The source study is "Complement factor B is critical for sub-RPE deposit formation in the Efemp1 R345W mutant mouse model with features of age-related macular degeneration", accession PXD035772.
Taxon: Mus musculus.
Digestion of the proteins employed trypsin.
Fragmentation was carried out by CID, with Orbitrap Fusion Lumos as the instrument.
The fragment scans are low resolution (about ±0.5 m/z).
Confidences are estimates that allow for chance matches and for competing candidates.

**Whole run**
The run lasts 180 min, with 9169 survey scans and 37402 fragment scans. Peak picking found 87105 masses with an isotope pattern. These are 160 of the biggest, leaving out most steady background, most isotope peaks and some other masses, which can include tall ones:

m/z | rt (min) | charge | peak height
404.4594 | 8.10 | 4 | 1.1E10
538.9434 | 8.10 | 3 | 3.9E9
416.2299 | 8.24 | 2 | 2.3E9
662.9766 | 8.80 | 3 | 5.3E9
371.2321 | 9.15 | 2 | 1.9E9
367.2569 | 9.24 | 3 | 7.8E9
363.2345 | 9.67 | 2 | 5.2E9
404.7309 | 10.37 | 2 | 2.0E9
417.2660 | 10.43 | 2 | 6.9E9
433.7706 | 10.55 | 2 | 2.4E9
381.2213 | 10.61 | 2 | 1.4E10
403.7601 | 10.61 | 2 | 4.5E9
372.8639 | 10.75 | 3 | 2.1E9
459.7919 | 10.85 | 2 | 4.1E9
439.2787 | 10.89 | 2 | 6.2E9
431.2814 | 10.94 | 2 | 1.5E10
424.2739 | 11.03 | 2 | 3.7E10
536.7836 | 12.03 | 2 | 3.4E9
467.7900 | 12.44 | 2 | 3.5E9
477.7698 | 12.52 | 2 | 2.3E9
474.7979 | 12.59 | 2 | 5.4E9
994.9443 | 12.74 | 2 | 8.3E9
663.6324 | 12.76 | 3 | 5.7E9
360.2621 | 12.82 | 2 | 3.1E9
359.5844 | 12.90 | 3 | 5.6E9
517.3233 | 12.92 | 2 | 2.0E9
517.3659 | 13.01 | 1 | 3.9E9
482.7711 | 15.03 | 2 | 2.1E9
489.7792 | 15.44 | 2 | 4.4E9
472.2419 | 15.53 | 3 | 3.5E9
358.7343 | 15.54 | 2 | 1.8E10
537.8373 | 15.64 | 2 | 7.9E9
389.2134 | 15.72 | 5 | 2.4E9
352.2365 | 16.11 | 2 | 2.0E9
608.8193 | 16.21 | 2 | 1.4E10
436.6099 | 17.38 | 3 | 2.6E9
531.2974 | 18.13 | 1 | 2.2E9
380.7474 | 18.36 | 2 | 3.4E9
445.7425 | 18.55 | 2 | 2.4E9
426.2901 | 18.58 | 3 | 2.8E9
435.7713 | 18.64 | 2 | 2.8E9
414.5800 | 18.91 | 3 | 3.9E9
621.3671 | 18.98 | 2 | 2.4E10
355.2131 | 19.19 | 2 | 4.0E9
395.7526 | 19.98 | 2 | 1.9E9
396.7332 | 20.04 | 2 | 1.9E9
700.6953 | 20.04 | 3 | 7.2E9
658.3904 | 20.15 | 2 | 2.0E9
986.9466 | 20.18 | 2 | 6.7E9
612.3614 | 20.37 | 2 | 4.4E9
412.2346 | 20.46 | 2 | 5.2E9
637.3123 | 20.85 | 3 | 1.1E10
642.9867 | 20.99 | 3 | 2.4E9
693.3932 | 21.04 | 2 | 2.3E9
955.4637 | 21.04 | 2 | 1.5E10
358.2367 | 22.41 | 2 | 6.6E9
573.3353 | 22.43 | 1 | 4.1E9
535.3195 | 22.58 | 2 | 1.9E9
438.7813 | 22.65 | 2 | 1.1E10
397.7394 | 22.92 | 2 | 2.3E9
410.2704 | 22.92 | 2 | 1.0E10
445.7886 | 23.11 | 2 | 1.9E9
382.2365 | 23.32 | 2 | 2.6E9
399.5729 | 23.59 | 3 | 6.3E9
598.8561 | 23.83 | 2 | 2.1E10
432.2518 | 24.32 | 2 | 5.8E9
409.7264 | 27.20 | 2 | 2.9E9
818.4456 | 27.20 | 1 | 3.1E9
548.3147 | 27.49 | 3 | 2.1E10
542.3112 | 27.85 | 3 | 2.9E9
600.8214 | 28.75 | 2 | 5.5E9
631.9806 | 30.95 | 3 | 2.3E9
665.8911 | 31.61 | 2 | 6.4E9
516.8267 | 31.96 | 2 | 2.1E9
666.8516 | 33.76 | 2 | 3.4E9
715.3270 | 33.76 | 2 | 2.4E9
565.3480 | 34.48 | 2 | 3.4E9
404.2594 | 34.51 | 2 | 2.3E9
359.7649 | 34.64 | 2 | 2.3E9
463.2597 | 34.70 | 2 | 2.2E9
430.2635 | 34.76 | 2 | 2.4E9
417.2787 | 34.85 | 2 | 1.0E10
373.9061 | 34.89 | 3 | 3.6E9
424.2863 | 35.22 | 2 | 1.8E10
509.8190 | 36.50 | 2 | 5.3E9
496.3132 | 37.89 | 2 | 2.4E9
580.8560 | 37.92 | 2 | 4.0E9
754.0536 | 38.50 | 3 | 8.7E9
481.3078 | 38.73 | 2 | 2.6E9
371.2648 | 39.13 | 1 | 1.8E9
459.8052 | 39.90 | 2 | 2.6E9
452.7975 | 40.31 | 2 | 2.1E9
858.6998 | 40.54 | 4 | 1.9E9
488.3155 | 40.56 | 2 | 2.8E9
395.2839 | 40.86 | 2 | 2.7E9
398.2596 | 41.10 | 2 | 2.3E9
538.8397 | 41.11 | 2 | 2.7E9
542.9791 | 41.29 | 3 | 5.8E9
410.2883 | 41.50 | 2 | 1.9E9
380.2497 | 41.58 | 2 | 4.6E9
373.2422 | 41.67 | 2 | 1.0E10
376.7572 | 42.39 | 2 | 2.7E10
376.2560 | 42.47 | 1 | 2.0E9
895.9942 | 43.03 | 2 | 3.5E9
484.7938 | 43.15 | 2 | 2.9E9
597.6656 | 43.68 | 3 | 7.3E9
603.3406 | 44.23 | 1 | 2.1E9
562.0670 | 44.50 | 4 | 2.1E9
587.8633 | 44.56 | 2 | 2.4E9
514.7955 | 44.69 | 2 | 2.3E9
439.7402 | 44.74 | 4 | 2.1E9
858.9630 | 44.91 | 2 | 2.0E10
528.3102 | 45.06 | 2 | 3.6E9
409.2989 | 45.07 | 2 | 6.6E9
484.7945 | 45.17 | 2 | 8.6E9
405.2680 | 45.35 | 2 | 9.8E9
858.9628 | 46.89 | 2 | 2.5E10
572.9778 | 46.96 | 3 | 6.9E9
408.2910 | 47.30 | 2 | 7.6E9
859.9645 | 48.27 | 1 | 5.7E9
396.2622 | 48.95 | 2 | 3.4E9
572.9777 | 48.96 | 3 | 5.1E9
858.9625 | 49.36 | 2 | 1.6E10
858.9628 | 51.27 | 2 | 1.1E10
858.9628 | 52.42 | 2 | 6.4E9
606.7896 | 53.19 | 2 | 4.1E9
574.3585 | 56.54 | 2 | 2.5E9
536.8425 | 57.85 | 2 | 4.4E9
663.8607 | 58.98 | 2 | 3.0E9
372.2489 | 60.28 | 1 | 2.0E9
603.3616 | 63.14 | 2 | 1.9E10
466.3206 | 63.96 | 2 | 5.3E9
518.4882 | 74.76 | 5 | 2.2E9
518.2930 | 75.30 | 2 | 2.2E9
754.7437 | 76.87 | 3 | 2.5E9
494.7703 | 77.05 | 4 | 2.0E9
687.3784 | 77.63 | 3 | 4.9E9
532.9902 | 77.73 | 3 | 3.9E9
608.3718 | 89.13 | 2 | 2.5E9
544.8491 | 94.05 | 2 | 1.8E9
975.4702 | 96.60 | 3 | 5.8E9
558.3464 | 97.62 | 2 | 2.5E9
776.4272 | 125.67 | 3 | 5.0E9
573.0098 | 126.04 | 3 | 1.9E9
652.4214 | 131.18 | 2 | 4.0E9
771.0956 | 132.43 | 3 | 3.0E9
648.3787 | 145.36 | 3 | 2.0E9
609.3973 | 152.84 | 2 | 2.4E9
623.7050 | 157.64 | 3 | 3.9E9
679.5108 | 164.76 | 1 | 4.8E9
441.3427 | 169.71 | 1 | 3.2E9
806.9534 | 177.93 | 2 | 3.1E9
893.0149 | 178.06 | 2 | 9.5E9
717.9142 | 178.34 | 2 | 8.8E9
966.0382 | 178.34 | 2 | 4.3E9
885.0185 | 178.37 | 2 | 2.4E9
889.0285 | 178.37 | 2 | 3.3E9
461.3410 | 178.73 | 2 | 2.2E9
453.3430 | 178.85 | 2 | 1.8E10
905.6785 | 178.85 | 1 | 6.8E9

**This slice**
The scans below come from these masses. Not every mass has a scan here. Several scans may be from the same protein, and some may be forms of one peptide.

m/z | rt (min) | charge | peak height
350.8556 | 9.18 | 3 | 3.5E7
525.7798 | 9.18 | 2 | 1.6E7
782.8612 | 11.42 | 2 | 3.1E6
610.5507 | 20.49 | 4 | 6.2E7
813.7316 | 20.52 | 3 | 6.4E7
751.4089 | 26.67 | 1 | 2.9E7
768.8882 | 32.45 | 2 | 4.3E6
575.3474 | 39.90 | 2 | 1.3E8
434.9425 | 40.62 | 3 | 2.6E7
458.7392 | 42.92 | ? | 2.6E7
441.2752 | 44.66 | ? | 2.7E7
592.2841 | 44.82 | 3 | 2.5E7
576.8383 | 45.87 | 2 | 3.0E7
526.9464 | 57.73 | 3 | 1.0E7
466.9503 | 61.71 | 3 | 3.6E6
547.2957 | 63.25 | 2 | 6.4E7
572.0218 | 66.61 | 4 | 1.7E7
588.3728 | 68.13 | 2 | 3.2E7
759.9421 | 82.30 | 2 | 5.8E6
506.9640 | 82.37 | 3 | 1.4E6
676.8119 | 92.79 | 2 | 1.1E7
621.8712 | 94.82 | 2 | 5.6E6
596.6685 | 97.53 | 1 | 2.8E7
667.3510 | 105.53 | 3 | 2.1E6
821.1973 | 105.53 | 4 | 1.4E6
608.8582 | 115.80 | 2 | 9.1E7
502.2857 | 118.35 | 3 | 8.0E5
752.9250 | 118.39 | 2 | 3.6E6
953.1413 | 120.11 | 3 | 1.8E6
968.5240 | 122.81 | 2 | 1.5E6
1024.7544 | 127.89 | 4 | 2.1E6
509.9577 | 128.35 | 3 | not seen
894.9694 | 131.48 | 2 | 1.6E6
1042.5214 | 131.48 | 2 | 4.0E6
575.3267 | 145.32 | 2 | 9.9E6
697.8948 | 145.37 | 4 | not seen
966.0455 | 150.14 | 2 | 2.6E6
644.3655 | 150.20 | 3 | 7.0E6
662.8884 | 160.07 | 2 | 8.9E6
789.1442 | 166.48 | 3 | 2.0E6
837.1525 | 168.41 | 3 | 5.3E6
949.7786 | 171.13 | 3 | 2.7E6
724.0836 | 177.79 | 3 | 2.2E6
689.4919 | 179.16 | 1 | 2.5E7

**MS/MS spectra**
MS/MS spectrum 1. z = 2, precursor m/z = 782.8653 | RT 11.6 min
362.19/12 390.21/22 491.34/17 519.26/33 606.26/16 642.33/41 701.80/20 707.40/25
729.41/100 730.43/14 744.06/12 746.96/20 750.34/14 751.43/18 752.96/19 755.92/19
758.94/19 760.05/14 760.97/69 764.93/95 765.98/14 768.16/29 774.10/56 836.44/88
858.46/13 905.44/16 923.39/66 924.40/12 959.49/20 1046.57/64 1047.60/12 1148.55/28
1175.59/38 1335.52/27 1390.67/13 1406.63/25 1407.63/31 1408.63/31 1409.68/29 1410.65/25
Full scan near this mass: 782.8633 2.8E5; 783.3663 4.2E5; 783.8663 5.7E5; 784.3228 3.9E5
Marked peaks:
642.33  y6
729.41  y7
858.46  y8
959.49  y9
1046.57  y10
1175.59  y11
390.21  b1
519.26  b2
606.26  b3
707.40  b4
836.44  b5
923.39  b6
1148.55  b8
1390.67  b11
905.44  b6-H2O
362.19  a1
491.34  a2
774.10  p-H2O(2+)
730.43  y7+i
924.40  b6+i
1047.60  y10+i
ID: [TMT6plex]-C[Carbamidomethyl]ESTESPQGQGR 99%

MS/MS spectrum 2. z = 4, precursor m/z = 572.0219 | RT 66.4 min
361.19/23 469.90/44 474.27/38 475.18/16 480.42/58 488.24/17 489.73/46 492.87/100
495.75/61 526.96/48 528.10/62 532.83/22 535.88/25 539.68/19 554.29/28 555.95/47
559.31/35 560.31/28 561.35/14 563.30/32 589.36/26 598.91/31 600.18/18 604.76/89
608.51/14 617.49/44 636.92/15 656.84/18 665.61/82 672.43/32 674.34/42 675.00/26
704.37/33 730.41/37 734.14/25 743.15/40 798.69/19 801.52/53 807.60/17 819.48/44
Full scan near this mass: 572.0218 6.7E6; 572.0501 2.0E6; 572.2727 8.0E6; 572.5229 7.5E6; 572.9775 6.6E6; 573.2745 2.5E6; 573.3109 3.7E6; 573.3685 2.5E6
Marked peaks:
361.19  y3
474.27  y4
589.36  y5
704.37  y6
819.48  y7
535.88  y10(2+)
617.49  y11(2+)
674.34  y12(2+)
743.15  y13(2+)
807.60  y14(2+)
600.18  y16(3+)
488.24  b2
559.31  b3
672.43  b4
801.52  b5
469.90  b6(2+)
636.92  b9(2+)
665.61  b10(2+)
608.51  b8(2+) or y11-H2O(2+)
734.14  b11(2+) or y13-H2O(2+)
475.18  y4+i
ID: [TMT6plex]-EEAIEHNYGGHDDDLSVR 99%

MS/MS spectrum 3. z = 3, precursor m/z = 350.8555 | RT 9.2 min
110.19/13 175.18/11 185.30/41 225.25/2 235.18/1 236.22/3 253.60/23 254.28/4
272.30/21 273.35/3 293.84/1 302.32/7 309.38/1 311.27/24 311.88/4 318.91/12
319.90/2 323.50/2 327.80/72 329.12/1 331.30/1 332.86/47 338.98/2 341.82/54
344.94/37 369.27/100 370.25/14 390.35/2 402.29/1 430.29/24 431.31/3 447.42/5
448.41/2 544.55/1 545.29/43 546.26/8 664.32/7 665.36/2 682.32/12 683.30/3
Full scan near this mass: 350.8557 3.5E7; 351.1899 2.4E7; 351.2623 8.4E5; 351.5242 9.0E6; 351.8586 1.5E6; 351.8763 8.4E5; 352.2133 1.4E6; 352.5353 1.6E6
Marked peaks:
175.18  y1
272.30  y2
369.27  y3
185.30  y3(2+)
253.60  y4(2+)
311.27  y5(2+)
430.29  b2
545.29  b3
682.32  b4
341.82  b4(2+)
302.32  y5-H2O(2+)
664.32  b4-H2O
332.86  b4-H2O(2+)
344.94  p-H2O(3+)
110.19  imm H
370.25  y3+i
431.31  b2+i
546.26  b3+i
665.36  b4-H2O+i
683.30  b4+i
ID: [TMT6plex]-AEDHPPR 99%

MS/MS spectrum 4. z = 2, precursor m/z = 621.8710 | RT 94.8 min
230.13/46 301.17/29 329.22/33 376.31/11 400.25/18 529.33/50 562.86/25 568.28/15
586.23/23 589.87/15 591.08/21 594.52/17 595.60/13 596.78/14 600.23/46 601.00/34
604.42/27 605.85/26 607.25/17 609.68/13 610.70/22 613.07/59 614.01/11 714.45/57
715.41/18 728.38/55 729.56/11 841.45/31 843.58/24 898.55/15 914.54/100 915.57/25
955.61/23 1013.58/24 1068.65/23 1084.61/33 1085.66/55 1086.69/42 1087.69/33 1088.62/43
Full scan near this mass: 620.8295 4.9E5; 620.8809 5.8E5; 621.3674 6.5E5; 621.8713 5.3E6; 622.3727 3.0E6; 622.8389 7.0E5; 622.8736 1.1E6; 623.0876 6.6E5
Marked peaks:
714.45  y7
843.58  y8
914.54  y9
329.22  b1
400.25  b2
529.33  b3
600.23  b4
728.38  b5
841.45  b6
898.55  b7
955.61  b8
1068.65  b9
301.17  a1
613.07  p-H2O(2+)
715.41  y7+i
729.56  b5+i
915.57  y9+i
ID: [TMT6plex]-VAEAQLGGLR 99%

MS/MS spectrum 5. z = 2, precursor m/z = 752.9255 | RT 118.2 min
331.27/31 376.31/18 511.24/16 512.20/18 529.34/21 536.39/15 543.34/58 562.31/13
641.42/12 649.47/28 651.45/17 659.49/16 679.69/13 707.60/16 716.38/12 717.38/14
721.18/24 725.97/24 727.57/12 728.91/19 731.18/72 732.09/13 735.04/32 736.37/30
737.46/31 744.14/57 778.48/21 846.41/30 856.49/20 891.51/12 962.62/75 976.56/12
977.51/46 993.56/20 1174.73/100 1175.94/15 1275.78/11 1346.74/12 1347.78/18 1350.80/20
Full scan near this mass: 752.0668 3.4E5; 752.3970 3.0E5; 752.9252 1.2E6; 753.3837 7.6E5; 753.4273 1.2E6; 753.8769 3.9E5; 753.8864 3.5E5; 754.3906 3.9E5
Marked peaks:
376.31  y1
536.39  y2
649.47  y3
778.48  y4
891.51  y5
962.62  y6
1174.73  y8
331.27  b1
543.34  b3
727.57  b5
856.49  b6
744.14  p-H2O(2+)
ID: [TMT6plex]-TPDAIELC[Carbamidomethyl]K[TMT6plex] 99%

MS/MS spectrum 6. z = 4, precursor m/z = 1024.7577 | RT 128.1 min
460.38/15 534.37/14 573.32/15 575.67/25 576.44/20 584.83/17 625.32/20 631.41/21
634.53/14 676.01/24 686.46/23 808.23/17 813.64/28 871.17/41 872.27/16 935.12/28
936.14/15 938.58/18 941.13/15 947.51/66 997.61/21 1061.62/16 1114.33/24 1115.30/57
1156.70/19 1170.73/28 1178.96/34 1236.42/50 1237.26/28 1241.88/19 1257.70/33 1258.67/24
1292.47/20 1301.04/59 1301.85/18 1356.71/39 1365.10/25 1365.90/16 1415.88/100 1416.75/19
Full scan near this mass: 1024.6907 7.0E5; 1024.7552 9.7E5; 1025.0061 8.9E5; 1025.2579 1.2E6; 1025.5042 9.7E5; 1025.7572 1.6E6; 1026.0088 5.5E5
Marked peaks:
631.41  y5
1061.62  y9
1257.70  y11
808.23  y12(2+)
1178.96  y19(2+)
1236.42  y20(2+)
1301.04  y21(2+)
1365.10  y22(2+)
460.38  b2
573.32  b3
686.46  b4
938.58  b6
534.37  b7(2+)
584.83  b8(2+)
634.53  b9(2+)
813.64  b12(2+)
871.17  b13(2+)
935.12  b14(2+)
1241.88  b20(2+)
947.51  b21(3+)
1258.67  y11+i
ID: [TMT6plex]-DDILHDETVTQEDQGQGLEEK[TMT6plex]PVGEEDSQQLR 99%

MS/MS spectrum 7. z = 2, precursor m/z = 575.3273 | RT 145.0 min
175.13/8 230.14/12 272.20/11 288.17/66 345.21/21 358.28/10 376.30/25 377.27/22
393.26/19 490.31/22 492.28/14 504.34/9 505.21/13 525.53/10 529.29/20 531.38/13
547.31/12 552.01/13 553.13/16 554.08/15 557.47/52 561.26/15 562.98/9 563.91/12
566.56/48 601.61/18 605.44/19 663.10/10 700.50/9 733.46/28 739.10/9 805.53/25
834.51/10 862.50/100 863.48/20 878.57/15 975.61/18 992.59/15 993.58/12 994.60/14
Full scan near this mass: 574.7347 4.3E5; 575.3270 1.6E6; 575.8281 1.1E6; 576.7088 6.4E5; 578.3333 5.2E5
Marked peaks:
175.13  y1
288.17  y2
805.53  y6
345.21  b1
492.28  b2
605.44  b3
733.46  b4
862.50  b5
975.61  b6
834.51  a5
566.56  p-H2O(2+)
863.48  b5+i
ID: [TMT6plex]-DFLQELR 98%

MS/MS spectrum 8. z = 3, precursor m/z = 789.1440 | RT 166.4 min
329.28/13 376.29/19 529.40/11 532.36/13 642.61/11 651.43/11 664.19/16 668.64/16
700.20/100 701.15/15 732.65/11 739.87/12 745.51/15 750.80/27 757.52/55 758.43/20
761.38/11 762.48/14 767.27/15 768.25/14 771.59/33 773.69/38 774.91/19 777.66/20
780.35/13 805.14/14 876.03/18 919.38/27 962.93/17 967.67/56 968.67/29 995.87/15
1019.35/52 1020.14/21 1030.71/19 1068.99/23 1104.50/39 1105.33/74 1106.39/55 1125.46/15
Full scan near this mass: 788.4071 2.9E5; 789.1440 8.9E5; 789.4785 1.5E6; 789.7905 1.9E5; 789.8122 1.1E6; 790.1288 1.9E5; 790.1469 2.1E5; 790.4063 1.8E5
Marked peaks:
376.29  y1
532.36  y3
757.52  y5
967.67  y7
668.64  y10(2+)
919.38  y15(2+)
962.93  y16(2+)
1019.35  y17(2+)
329.28  b1
529.40  b3
1030.71  b8
642.61  b10(2+)
700.20  b11(2+)
805.14  b13(2+)
995.87  b17(2+)
758.43  y5+i
968.67  y7+i
ID: [TMT6plex]-VLSSTTVLPRDPLPQGVK[TMT6plex] 99%

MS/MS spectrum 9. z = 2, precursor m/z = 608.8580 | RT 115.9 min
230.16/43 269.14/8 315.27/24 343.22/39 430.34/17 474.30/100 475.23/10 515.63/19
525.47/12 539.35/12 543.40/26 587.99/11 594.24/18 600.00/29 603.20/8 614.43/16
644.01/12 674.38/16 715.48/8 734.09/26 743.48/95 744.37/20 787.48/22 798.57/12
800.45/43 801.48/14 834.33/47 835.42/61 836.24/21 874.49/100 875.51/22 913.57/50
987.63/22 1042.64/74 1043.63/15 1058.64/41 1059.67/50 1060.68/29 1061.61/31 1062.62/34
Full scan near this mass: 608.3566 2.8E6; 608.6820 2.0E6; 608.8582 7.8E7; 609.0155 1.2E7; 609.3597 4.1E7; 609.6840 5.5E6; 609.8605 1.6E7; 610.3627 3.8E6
Marked peaks:
474.30  y4
603.20  y5
674.38  y6
787.48  y7
874.49  y8
343.22  b1
430.34  b2
543.40  b3
614.43  b4
743.48  b5
800.45  b6
913.57  b7
1042.64  b8
525.47  b3-H2O
315.27  a1
715.48  a5
600.00  p-H2O(2+)
475.23  y4+i
744.37  b5+i
801.48  b6+i
875.51  y8+i
1043.63  b8+i
ID: [TMT6plex]-ISIAEGIER 99%

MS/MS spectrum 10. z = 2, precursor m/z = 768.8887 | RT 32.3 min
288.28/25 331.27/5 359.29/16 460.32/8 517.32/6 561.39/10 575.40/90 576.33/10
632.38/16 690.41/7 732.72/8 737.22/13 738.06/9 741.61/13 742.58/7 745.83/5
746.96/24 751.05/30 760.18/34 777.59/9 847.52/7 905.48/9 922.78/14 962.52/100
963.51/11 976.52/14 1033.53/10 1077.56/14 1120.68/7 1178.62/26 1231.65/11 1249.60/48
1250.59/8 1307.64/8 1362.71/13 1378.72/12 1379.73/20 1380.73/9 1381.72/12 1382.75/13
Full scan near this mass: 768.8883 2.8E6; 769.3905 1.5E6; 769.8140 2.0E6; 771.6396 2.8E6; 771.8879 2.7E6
Marked peaks:
288.28  y2
575.40  y5
690.41  y6
777.59  y7
905.48  y8
976.52  y9
1077.56  y10
1178.62  y11
359.29  b1
460.32  b2
561.39  b3
632.38  b4
847.52  b6
962.52  b7
1033.53  b8
1120.68  b9
1249.60  b10
1362.71  b11
1231.65  b10-H2O
331.27  a1
760.18  p-H2O(2+)
576.33  y5+i
963.51  b7+i
1250.59  b10+i
ID: [TMT6plex]-ETTAQSDASEIR 99%

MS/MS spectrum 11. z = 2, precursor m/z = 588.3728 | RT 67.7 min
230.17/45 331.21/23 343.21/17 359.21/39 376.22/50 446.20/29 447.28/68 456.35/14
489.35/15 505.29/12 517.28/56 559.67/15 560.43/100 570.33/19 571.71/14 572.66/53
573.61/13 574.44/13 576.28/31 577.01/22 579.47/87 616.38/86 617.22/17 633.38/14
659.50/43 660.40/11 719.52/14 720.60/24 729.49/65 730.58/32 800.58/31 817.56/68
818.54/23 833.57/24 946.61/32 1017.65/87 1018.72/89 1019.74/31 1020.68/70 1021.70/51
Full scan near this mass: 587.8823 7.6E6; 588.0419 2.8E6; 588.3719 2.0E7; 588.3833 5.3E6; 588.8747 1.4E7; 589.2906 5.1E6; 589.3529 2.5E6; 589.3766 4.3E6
Marked peaks:
376.22  y1
447.28  y2
560.43  y3
659.50  y4
817.56  y6
359.21  b1
446.20  b2
517.28  b3
616.38  b4
729.49  b5
800.58  b6
331.21  a1
489.35  a3
579.47  p-H2O(2+)
617.22  b4+i
660.40  y4+i
818.54  y6+i
ID: [TMT6plex]-ESAVIAK[TMT6plex] 99%

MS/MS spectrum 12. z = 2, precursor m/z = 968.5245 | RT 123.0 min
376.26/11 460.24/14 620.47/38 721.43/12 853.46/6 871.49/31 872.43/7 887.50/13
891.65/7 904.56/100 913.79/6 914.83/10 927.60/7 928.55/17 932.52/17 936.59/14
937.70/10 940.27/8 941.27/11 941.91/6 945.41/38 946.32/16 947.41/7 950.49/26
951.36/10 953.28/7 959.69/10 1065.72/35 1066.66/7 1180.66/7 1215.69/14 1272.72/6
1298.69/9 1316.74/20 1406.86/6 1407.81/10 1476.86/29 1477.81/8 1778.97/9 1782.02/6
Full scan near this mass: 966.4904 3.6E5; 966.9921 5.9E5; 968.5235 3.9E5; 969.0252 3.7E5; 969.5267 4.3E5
Marked peaks:
376.26  y1
620.47  y3
721.43  y4
891.65  y6
1065.72  y8
1180.66  y9
1476.86  y12
460.24  b2
871.49  b6
1215.69  b10
1316.74  b11
853.46  b6-H2O
1298.69  b11-H2O
959.69  p-H2O(2+)
872.43  b6+i
1066.66  y8+i
1477.81  y12+i
ID: [TMT6plex]-TEPAQDSSGLTPFK[TMT6plex] 99%

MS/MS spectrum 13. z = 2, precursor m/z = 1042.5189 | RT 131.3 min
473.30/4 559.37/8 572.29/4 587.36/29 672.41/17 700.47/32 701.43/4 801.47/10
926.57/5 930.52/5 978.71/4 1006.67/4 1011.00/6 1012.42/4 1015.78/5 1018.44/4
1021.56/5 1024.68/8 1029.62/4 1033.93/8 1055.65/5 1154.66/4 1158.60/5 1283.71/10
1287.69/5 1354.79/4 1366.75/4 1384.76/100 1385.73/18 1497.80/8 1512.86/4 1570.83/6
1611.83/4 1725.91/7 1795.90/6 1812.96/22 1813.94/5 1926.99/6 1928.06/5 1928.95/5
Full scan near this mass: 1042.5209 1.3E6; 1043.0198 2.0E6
Marked peaks:
801.47  y7
930.52  y8
1029.62  y9
1158.60  y10
1287.69  y11
1384.76  y12
1497.80  y13
1611.83  y14
1725.91  y15
473.30  b2
587.36  b3
700.47  b4
926.57  b6
1055.65  b7
1154.66  b8
1283.71  b9
1354.79  b10
1570.83  b12
1812.96  b14
1366.75  y12-H2O
1795.90  b14-NH3
559.37  a3
672.41  a4
701.43  b4+i
1385.73  y12+i
1813.94  b14+i
ID: [TMT6plex]-ENNIPEEVEASELEPR 99%

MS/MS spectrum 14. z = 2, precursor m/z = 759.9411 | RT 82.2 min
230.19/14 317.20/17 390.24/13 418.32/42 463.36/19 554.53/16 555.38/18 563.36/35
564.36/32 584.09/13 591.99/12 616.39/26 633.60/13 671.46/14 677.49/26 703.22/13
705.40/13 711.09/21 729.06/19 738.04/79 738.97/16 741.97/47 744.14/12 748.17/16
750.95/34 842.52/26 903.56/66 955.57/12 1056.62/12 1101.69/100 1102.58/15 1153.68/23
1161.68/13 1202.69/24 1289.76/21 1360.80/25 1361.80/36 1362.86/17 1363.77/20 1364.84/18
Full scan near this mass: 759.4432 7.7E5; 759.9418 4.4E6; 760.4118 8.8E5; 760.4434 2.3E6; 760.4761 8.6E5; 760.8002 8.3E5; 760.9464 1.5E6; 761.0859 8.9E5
Marked peaks:
463.36  y2
677.49  y4
903.56  y6
1101.69  y8
1202.69  y9
317.20  b1
418.32  b2
616.39  b4
842.52  b6
955.57  b7
1056.62  b8
390.24  a2
750.95  p-H2O(2+)
1102.58  y8+i
ID: [TMT6plex]-STPTPELTSK[TMT6plex] 99%

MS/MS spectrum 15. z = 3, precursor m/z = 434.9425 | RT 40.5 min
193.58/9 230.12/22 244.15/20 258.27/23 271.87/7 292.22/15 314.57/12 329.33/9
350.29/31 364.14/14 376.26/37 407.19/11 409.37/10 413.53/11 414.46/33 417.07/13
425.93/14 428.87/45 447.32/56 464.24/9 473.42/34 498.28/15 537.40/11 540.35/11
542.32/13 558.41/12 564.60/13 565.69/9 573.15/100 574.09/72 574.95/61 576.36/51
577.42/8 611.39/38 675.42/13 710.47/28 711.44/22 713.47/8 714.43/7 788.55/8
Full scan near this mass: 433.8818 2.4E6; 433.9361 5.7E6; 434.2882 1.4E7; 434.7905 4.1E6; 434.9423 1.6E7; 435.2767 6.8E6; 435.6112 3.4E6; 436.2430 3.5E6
Marked peaks:
376.26  y1
447.32  y2
576.36  y3
675.42  y4
788.55  y5
193.58  b1(2+)
258.27  b2(2+)
364.14  b4(2+)
428.87  b5(2+)
464.24  b6(2+)
558.41  y3-H2O
329.33  y4-H2O(2+)
498.28  b2-NH3
611.39  b3-NH3
577.42  y3+i
ID: [TMT6plex]-REIVEAK[TMT6plex] 99%

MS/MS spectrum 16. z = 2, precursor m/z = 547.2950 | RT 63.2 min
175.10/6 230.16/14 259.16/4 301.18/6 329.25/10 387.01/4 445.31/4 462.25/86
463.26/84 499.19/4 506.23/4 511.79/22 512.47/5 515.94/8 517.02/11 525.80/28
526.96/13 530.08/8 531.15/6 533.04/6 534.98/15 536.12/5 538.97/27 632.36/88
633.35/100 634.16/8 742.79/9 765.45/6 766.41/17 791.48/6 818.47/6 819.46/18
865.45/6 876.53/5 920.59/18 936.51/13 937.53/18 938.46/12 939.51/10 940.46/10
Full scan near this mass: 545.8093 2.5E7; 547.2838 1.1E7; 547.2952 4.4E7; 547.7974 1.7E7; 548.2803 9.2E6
Marked peaks:
175.10  y1
462.25  y3
765.45  y6
329.25  b1
632.36  b4
818.47  b5
259.16  y2-NH3
445.31  y3-NH3
499.19  b3-H2O
301.18  a1
ID: [TMT6plex]-VTSDWTR 95%

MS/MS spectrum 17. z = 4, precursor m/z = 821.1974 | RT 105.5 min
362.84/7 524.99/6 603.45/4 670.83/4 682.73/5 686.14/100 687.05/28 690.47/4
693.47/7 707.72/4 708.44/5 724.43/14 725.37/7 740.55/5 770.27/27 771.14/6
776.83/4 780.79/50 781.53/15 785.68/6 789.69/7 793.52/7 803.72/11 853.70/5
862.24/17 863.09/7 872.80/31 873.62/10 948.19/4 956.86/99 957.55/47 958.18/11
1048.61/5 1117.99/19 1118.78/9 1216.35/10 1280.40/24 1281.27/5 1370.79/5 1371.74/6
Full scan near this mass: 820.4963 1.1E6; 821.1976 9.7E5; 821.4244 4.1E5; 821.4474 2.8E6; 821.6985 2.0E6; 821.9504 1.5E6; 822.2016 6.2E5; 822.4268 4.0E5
Marked peaks:
724.43  y8
362.84  y8(2+)
1048.61  y11
524.99  y11(2+)
1370.79  y14
686.14  y14(2+)
770.27  y16(2+)
862.24  y18(2+)
780.79  b14(2+)
872.80  b16(2+)
1117.99  b21(2+)
956.86  b18(2+) or y30(3+)
725.37  y8+i
ID: [TMT6plex]-ANSVQAARPAPAPVPSPAPPQPVQPGPPGGSR 60%

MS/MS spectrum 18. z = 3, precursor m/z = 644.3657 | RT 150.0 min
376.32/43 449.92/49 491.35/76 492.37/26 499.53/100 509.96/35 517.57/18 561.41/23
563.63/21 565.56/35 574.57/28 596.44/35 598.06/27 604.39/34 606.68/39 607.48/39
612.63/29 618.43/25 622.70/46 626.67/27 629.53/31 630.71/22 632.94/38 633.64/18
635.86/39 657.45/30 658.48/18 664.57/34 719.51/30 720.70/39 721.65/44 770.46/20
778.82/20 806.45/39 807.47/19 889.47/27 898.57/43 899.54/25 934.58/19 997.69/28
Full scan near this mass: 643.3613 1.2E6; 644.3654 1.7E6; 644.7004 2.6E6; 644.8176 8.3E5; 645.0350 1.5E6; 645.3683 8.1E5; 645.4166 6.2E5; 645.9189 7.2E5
Marked peaks:
376.32  y1
491.35  y2
604.39  y3
719.51  y4
806.45  y5
934.58  y6
517.57  y7(2+)
657.45  b4
770.46  b5
898.57  b6
449.92  b6(2+)
997.69  b7
499.53  b7(2+)
563.63  b8(2+)
664.57  b10(2+)
778.82  b12(2+)
598.06  b9-H2O(2+)
492.37  y2+i
807.47  y5+i
899.54  b6+i
ID: [TMT6plex]-DLAQLQVQSDLDK[TMT6plex] 99%

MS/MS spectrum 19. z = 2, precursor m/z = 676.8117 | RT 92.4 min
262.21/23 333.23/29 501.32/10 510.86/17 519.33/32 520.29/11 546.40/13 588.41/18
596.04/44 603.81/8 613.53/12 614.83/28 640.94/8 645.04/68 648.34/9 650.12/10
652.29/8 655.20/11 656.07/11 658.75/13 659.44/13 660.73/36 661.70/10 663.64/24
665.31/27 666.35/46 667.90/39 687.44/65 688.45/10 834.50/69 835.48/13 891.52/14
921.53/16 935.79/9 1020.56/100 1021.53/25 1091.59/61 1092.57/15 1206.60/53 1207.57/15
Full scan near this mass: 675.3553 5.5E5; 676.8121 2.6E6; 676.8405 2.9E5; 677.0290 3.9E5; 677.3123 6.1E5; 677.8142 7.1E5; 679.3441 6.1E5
Marked peaks:
262.21  y2
333.23  y3
519.33  y5
666.35  y6
588.41  b3
687.44  b4
834.50  b5
891.52  b6
1020.56  b7
1091.59  b8
1206.60  b9
603.81  b9(2+)
501.32  y5-H2O
648.34  y6-H2O
659.44  a4
667.90  p-H2O(2+)
520.29  y5+i
688.45  b4+i
835.48  b5+i
1021.53  b7+i
1092.57  b8+i
1207.57  b9+i
ID: [TMT6plex]-Q[Deamidated]NDVFGEADQ 50% / [TMT6plex]-QN[Deamidated]DVFGEADQ 50%
Too few site-determining ions to place the modification firmly.

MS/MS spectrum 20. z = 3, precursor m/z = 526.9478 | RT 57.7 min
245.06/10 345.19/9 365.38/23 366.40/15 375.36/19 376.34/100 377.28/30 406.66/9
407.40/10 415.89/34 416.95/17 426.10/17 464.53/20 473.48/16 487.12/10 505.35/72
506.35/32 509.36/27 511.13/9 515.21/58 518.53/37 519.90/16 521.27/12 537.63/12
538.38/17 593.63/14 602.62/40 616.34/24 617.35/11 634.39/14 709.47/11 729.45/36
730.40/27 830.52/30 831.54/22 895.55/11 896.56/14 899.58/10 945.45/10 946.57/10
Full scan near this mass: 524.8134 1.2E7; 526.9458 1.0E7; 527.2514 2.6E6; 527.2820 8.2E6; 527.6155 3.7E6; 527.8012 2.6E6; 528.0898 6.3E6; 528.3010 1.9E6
Marked peaks:
376.34  y1
505.35  y2
634.39  y3
375.36  y4(2+)
426.10  y5(2+)
616.34  b3
729.45  b4
365.38  b4(2+)
830.52  b5
415.89  b5(2+)
945.45  b6
602.62  b8(2+)
946.57  y6-NH3
473.48  b6(2+) or y6-H2O(2+)
521.27  p-H2O(3+)
377.28  y1+i
506.35  y2+i
ID: [TMT6plex]-QEELTDEEK[TMT6plex] 99%

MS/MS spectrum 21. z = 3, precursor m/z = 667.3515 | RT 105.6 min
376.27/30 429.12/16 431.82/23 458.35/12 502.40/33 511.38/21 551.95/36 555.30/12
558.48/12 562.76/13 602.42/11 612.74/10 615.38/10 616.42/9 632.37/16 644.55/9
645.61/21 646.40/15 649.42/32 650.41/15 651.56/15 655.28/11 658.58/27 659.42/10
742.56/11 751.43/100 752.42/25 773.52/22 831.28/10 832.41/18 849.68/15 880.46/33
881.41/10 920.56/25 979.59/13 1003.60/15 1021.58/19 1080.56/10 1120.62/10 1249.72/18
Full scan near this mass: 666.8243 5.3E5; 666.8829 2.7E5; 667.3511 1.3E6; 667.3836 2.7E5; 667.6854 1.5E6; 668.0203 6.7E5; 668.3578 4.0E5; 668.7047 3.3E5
Marked peaks:
555.30  y5
751.43  y7
376.27  y7(2+)
880.46  y8
979.59  y9
1080.56  y10
429.12  y12(3+)
558.48  b3
773.52  b6
920.56  b7
1021.58  b8
511.38  b8(2+)
1120.62  b9
1249.72  b10
849.68  b14(2+)
431.82  y8-H2O(2+)
1003.60  b8-H2O
502.40  b8-H2O(2+)
551.95  b9-H2O(2+)
752.42  y7+i
881.41  y8+i
ID: [TMT6plex]-SQLTGGFTVEPVHDGAR 99%

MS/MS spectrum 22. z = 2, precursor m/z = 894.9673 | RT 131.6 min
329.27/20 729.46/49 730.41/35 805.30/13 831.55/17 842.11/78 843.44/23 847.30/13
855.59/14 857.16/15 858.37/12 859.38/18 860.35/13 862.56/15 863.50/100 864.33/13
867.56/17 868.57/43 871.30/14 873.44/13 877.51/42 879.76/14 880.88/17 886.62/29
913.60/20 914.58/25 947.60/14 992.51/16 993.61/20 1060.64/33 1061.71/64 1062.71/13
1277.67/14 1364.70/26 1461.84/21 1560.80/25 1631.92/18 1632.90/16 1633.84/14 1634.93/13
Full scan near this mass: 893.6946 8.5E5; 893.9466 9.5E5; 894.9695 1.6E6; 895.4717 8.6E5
Marked peaks:
329.27  y3
947.60  y9
1060.64  y10
913.60  b7
859.38  y8-NH3
729.46  y7 or b5
ID: [TMT6plex]-PVSSELAFPSSEPGR 55%

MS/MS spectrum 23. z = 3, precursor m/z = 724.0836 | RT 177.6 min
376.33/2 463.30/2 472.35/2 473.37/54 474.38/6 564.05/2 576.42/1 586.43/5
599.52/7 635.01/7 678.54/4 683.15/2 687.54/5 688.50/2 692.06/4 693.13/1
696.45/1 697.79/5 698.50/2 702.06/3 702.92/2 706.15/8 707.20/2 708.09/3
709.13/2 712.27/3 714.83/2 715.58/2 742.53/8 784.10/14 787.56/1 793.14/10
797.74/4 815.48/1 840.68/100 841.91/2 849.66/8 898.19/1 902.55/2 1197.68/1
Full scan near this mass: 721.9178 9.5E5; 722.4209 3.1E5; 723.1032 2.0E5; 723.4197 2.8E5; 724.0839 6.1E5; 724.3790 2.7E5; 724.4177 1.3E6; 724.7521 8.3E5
Marked peaks:
376.33  y1
473.37  y2
586.43  y3
687.54  y4
902.55  y7
472.35  b2
564.05  b8(2+)
1197.68  b9
599.52  b9(2+)
678.54  b11(2+)
742.53  b13(2+)
793.14  b14(2+)
849.66  b15(2+)
784.10  b14-H2O(2+)
840.68  b15-H2O(2+)
474.38  y2+i
688.50  y4+i
ID: [TMT6plex]-LETVDPELAASGATLPK[TMT6plex] 99%

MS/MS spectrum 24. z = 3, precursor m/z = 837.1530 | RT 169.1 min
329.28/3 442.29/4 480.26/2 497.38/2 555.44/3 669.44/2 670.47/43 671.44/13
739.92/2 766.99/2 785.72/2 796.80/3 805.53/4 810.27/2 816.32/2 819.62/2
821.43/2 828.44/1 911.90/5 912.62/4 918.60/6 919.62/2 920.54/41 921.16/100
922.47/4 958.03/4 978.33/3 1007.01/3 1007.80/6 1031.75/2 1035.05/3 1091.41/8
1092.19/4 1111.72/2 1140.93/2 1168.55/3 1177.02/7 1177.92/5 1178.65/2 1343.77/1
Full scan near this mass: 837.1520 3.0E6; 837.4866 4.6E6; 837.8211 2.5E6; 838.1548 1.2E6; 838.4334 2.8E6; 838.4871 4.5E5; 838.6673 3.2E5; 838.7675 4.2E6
Marked peaks:
918.60  y10
1031.75  y11
920.54  y19(2+)
978.33  y20(2+)
1035.05  y21(2+)
1091.41  y22(2+)
329.28  b1
442.29  b2
555.44  b3
670.47  b4
1111.72  b9
739.92  b12(2+)
796.80  b13(2+)
1007.01  b18(2+)
671.44  b4+i
919.62  y10+i
ID: [TMT6plex]-VLIDPSSGLPNRLPPGAVPPGAR 99%

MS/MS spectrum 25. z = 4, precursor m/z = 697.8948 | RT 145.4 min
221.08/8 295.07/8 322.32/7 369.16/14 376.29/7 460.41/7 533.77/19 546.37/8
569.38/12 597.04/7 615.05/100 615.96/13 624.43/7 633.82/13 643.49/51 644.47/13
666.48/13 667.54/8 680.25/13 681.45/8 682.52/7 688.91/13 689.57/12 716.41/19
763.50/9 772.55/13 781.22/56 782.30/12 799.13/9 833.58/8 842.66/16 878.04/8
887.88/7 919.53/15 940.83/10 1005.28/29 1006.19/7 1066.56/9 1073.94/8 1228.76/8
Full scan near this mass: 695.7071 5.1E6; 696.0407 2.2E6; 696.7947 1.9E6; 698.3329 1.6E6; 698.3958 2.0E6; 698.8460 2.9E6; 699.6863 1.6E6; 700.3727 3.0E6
Marked peaks:
376.29  y1
546.37  y3
643.49  y4
322.32  y4(2+)
597.04  y9(2+)
688.91  y11(2+)
781.22  y13(2+)
1228.76  b9
615.05  b9(2+)
799.13  b13(2+)
842.66  b14(2+)
940.83  b16(2+)
1005.28  b17(2+)
1073.94  b18(2+)
716.41  b18(3+)
833.58  b14-H2O(2+)
763.50  b12(2+) or y5-NH3
644.47  y4+i
ID: [TMT6plex]-LGRDEVLTDPSLASPVEHPGLK[TMT6plex] 90%

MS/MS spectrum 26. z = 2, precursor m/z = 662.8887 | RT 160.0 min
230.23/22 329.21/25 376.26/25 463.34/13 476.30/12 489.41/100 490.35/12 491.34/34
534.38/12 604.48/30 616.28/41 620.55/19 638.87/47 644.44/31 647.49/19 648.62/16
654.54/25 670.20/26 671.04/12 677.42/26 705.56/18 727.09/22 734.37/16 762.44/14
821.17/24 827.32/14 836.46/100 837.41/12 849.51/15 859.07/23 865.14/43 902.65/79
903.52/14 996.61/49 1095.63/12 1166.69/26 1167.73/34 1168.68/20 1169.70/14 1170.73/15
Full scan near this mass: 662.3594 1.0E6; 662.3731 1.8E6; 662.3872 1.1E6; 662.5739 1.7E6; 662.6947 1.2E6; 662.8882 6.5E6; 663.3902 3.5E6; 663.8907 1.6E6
Marked peaks:
376.26  y1
489.41  y2
604.48  y3
849.51  y5
996.61  y6
329.21  b1
476.30  b2
836.46  b5
490.35  y2+i
837.41  b5+i
ID: [TMT6plex]-VFNMDLK[TMT6plex] 98%

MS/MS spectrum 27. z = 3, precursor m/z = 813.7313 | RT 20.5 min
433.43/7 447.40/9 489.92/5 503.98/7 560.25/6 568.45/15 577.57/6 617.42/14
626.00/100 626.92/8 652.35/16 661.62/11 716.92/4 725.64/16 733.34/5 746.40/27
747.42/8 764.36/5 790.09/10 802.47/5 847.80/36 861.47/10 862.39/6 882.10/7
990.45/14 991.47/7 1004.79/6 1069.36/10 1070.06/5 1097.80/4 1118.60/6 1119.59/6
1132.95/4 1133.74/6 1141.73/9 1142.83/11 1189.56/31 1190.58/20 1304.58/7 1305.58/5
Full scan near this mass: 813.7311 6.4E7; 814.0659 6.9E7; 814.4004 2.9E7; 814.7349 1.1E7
Marked peaks:
560.25  y5
746.40  y7
861.47  y8
990.45  y9
1189.56  y11
1304.58  y12
447.40  b5(2+)
503.98  b6(2+)
568.45  b7(2+)
626.00  b8(2+)
661.62  b9(2+)
725.64  b10(2+)
790.09  b11(2+)
847.80  b12(2+)
1004.79  b15(2+)
1069.36  b16(2+)
1097.80  b17(2+)
652.35  b9-H2O(2+)
882.10  b13-H2O(2+)
862.39  y8+i
991.47  y9+i
1190.58  y11+i
1305.58  y12+i
ID: [TMT6plex]-RQHNQLEDAQEDSVQEGAR 99%

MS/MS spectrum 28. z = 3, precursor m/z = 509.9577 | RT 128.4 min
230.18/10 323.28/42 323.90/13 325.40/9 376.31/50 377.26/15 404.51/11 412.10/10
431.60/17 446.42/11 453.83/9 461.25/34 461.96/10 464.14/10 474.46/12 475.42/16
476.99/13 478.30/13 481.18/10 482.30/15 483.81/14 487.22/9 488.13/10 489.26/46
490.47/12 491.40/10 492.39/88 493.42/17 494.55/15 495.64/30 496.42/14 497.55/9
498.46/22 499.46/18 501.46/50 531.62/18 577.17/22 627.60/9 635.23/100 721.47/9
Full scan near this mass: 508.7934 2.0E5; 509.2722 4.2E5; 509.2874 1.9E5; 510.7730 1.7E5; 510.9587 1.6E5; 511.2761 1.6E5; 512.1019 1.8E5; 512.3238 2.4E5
Marked peaks:
376.31  y1
325.40  y3(2+)
404.51  y5(2+)
461.25  y6(2+)
464.14  b2
721.47  b5
412.10  b6(2+)
489.26  y2 or y7(2+)
ID: [TMT6plex]-FSSGITGC[Carbamidomethyl]IK[TMT6plex] 99%

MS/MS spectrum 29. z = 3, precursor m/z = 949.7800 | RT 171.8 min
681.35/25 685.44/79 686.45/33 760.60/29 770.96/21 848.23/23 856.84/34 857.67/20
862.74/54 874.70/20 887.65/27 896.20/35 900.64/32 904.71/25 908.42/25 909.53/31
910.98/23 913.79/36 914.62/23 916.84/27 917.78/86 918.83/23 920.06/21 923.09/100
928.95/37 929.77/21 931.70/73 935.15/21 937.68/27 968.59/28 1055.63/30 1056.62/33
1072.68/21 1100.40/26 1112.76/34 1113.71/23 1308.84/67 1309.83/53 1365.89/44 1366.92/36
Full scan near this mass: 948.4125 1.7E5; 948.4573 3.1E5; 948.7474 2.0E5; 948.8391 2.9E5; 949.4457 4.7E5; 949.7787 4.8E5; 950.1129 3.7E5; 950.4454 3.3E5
Marked peaks: -
ID: unidentified

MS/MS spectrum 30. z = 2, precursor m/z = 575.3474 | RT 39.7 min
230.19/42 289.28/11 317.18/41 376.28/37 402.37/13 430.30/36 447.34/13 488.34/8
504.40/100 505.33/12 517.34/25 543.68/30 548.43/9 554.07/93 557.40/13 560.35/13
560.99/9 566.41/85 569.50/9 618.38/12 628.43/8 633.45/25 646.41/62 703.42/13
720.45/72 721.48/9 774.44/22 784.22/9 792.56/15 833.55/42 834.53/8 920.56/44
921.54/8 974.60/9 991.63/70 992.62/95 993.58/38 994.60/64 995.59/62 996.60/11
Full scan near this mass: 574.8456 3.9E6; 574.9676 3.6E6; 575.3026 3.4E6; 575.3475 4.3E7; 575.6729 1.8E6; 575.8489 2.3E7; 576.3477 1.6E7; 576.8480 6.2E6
Marked peaks:
376.28  y1
447.34  y2
504.40  y3
633.45  y4
720.45  y5
833.55  y6
430.30  b2
517.34  b3
646.41  b4
703.42  b5
774.44  b6
628.43  b4-H2O
289.28  a1
402.37  a2
618.38  a4
317.18  b1 or y4(2+)
566.41  p-H2O(2+)
505.33  y3+i
721.48  y5+i
834.53  y6+i
ID: [TMT6plex]-SLSEGAK[TMT6plex] 99%

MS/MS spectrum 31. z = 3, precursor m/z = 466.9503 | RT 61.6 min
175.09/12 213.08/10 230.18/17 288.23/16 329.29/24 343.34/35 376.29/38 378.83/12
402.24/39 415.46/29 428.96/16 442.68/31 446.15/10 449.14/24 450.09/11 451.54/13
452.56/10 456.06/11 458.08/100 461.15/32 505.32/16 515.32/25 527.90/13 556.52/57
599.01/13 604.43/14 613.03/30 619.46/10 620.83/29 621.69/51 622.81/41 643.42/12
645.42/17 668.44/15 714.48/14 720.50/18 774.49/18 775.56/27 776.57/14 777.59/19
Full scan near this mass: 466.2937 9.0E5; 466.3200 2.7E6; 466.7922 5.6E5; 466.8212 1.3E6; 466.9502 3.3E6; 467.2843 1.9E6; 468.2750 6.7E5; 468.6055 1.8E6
Marked peaks:
175.09  y1
288.23  y2
402.24  y4
515.32  y5
643.42  y6
714.48  y7
458.08  y9(2+)
343.34  b4(2+)
378.83  b5(2+)
442.68  b6(2+)
527.90  b8(2+)
613.03  b10(2+)
668.44  b4-NH3
556.52  b9(2+) or b3
461.15  p-H2O(3+)
ID: [TMT6plex]-RVAEAQLGGLR 99%

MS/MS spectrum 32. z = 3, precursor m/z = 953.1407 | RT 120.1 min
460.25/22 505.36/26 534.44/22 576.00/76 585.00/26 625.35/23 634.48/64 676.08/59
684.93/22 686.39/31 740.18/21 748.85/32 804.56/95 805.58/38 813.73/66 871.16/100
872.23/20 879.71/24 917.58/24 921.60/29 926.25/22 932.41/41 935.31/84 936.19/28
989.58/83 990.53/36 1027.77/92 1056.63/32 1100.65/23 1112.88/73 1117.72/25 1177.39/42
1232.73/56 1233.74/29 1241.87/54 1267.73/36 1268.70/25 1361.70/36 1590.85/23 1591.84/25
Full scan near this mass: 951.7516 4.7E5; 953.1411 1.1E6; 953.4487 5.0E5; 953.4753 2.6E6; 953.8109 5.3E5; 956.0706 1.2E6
Relative to scan 6, the neutral mass is about 1238.60 Da lighter. Shared peaks include that scan's b2, b4, b7(2+), b8(2+), b12(2+), b13(2+), b14(2+) and b20(2+).
Marked peaks:
505.36  y2
634.48  y3
804.56  y5
932.41  y6
989.58  y7
1117.72  y8
1232.73  y9
1361.70  y10
1590.85  y12
460.25  b2
686.39  b4
534.44  b7(2+)
585.00  b8(2+)
1267.73  b9
684.93  b10(2+)
748.85  b11(2+)
813.73  b12(2+)
871.16  b13(2+)
935.31  b14(2+)
1027.77  b16(2+)
1112.88  b18(2+)
1177.39  b19(2+)
1241.87  b20(2+)
1100.65  y8-NH3
625.35  b9-H2O(2+)
676.08  b10-H2O(2+)
740.18  b11-H2O(2+)
926.25  b14-H2O(2+)
805.58  y5+i
990.53  y7+i
1233.74  y9+i
1268.70  b9+i
1591.84  y12+i
ID: [TMT6plex]-DDILHDETVTQEDQGQGLEEK[TMT6plex] 99%

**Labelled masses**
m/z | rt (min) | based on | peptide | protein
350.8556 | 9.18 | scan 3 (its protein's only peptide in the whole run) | [TMT6plex]-AEDHPPR | Scin (rests on one peptide)
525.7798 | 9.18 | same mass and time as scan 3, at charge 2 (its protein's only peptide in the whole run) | [TMT6plex]-AEDHPPR | Scin (rests on one peptide)
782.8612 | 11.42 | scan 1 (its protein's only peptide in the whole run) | [TMT6plex]-C[Carbamidomethyl]ESTESPQGQGR | Arhgap24 (rests on one peptide)
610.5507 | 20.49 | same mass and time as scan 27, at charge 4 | [TMT6plex]-RQHNQLEDAQEDSVQEGAR | Crocc
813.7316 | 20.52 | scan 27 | [TMT6plex]-RQHNQLEDAQEDSVQEGAR | Crocc
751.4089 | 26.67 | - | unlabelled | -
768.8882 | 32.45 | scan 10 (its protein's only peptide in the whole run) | [TMT6plex]-ETTAQSDASEIR | Clock (rests on one peptide)
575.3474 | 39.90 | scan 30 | [TMT6plex]-SLSEGAK[TMT6plex] | Crocc
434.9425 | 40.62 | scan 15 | [TMT6plex]-REIVEAK[TMT6plex] | Thoc2
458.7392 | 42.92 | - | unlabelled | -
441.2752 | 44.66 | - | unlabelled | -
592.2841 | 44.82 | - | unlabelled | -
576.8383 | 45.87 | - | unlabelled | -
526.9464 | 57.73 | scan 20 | [TMT6plex]-QEELTDEEK[TMT6plex] | Rph3a
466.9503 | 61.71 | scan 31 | [TMT6plex]-RVAEAQLGGLR | Crocc
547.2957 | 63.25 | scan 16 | [TMT6plex]-VTSDWTR | Crocc
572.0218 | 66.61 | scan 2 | [TMT6plex]-EEAIEHNYGGHDDDLSVR | Usp7
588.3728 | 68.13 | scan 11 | [TMT6plex]-ESAVIAK[TMT6plex] | Mybpc1
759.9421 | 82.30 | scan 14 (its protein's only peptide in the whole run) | [TMT6plex]-STPTPELTSK[TMT6plex] | Sgip1 (rests on one peptide)
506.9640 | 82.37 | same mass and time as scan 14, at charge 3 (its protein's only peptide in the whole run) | [TMT6plex]-STPTPELTSK[TMT6plex] | Sgip1 (rests on one peptide)
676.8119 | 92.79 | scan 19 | [TMT6plex]-Q[Deamidated]NDVFGEADQ (site uncertain) | Gdi1
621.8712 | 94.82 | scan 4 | [TMT6plex]-VAEAQLGGLR | Crocc
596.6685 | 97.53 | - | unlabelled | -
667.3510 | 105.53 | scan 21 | [TMT6plex]-SQLTGGFTVEPVHDGAR | Hspg2
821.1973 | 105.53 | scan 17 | [TMT6plex]-ANSVQAARPAPAPVPSPAPPQPVQPGPPGGSR (uncertain) | Rph3a, if the peptide is right
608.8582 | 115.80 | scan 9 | [TMT6plex]-ISIAEGIER | Dsp
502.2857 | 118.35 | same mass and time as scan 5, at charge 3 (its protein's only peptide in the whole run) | [TMT6plex]-TPDAIELC[Carbamidomethyl]K[TMT6plex] | Slc33a1 (rests on one peptide)
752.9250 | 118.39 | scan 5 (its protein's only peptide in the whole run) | [TMT6plex]-TPDAIELC[Carbamidomethyl]K[TMT6plex] | Slc33a1 (rests on one peptide)
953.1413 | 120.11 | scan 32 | [TMT6plex]-DDILHDETVTQEDQGQGLEEK[TMT6plex] | Cmya5
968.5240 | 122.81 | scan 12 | [TMT6plex]-TEPAQDSSGLTPFK[TMT6plex] | Washc2
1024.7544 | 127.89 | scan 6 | [TMT6plex]-DDILHDETVTQEDQGQGLEEK[TMT6plex]PVGEEDSQQLR | Cmya5
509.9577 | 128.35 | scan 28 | [TMT6plex]-FSSGITGC[Carbamidomethyl]IK[TMT6plex] | Hspg2
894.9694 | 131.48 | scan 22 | [TMT6plex]-PVSSELAFPSSEPGR (uncertain) | Washc2, if the peptide is right
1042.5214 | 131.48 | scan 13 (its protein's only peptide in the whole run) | [TMT6plex]-ENNIPEEVEASELEPR | Pcif1 (rests on one peptide)
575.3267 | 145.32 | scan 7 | [TMT6plex]-DFLQELR | Crocc
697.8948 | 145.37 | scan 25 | [TMT6plex]-LGRDEVLTDPSLASPVEHPGLK[TMT6plex] | Cmya5
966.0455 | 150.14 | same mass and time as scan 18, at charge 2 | [TMT6plex]-DLAQLQVQSDLDK[TMT6plex] | Crocc
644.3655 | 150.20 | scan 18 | [TMT6plex]-DLAQLQVQSDLDK[TMT6plex] | Crocc
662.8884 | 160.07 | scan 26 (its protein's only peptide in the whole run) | [TMT6plex]-VFNMDLK[TMT6plex] | Ifi202 (rests on one peptide)
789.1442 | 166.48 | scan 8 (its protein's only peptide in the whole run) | [TMT6plex]-VLSSTTVLPRDPLPQGVK[TMT6plex] | Palm (rests on one peptide)
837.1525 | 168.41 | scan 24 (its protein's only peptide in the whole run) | [TMT6plex]-VLIDPSSGLPNRLPPGAVPPGAR | Psmf1 (rests on one peptide)
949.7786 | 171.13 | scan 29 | unlabelled | -
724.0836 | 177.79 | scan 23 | [TMT6plex]-LETVDPELAASGATLPK[TMT6plex] | Usp7
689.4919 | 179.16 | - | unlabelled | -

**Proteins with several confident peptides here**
- Scans 2 and 23: 2 peptides of Ubiquitin carboxyl-terminal hydrolase 7 (Usp7, Q6A4J8). These scans cover residues 492-509 and 663-679 of its 1103 residues.
- Scans 4, 7, 16, 18, 27, 30 and 31: 7 peptides of Rootletin (Crocc, Q8CJ40). These scans cover residues 262-268, 382-394, 639-657, 1205-1211, 1428-1438 and 1506-1512 of its 2009 residues.
- Scans 6, 25 and 32: 3 peptides of Cardiomyopathy-associated protein 5 (Cmya5, E9QLJ0). These scans cover residues 1478-1499 and 2859-2890 of its 3676 residues.
- Scans 21 and 28: 2 peptides of Basement membrane-specific heparan sulfate proteoglycan core protein (Hspg2, Q05793). These scans cover residues 1365-1381 and 3664-3673 of its 3707 residues.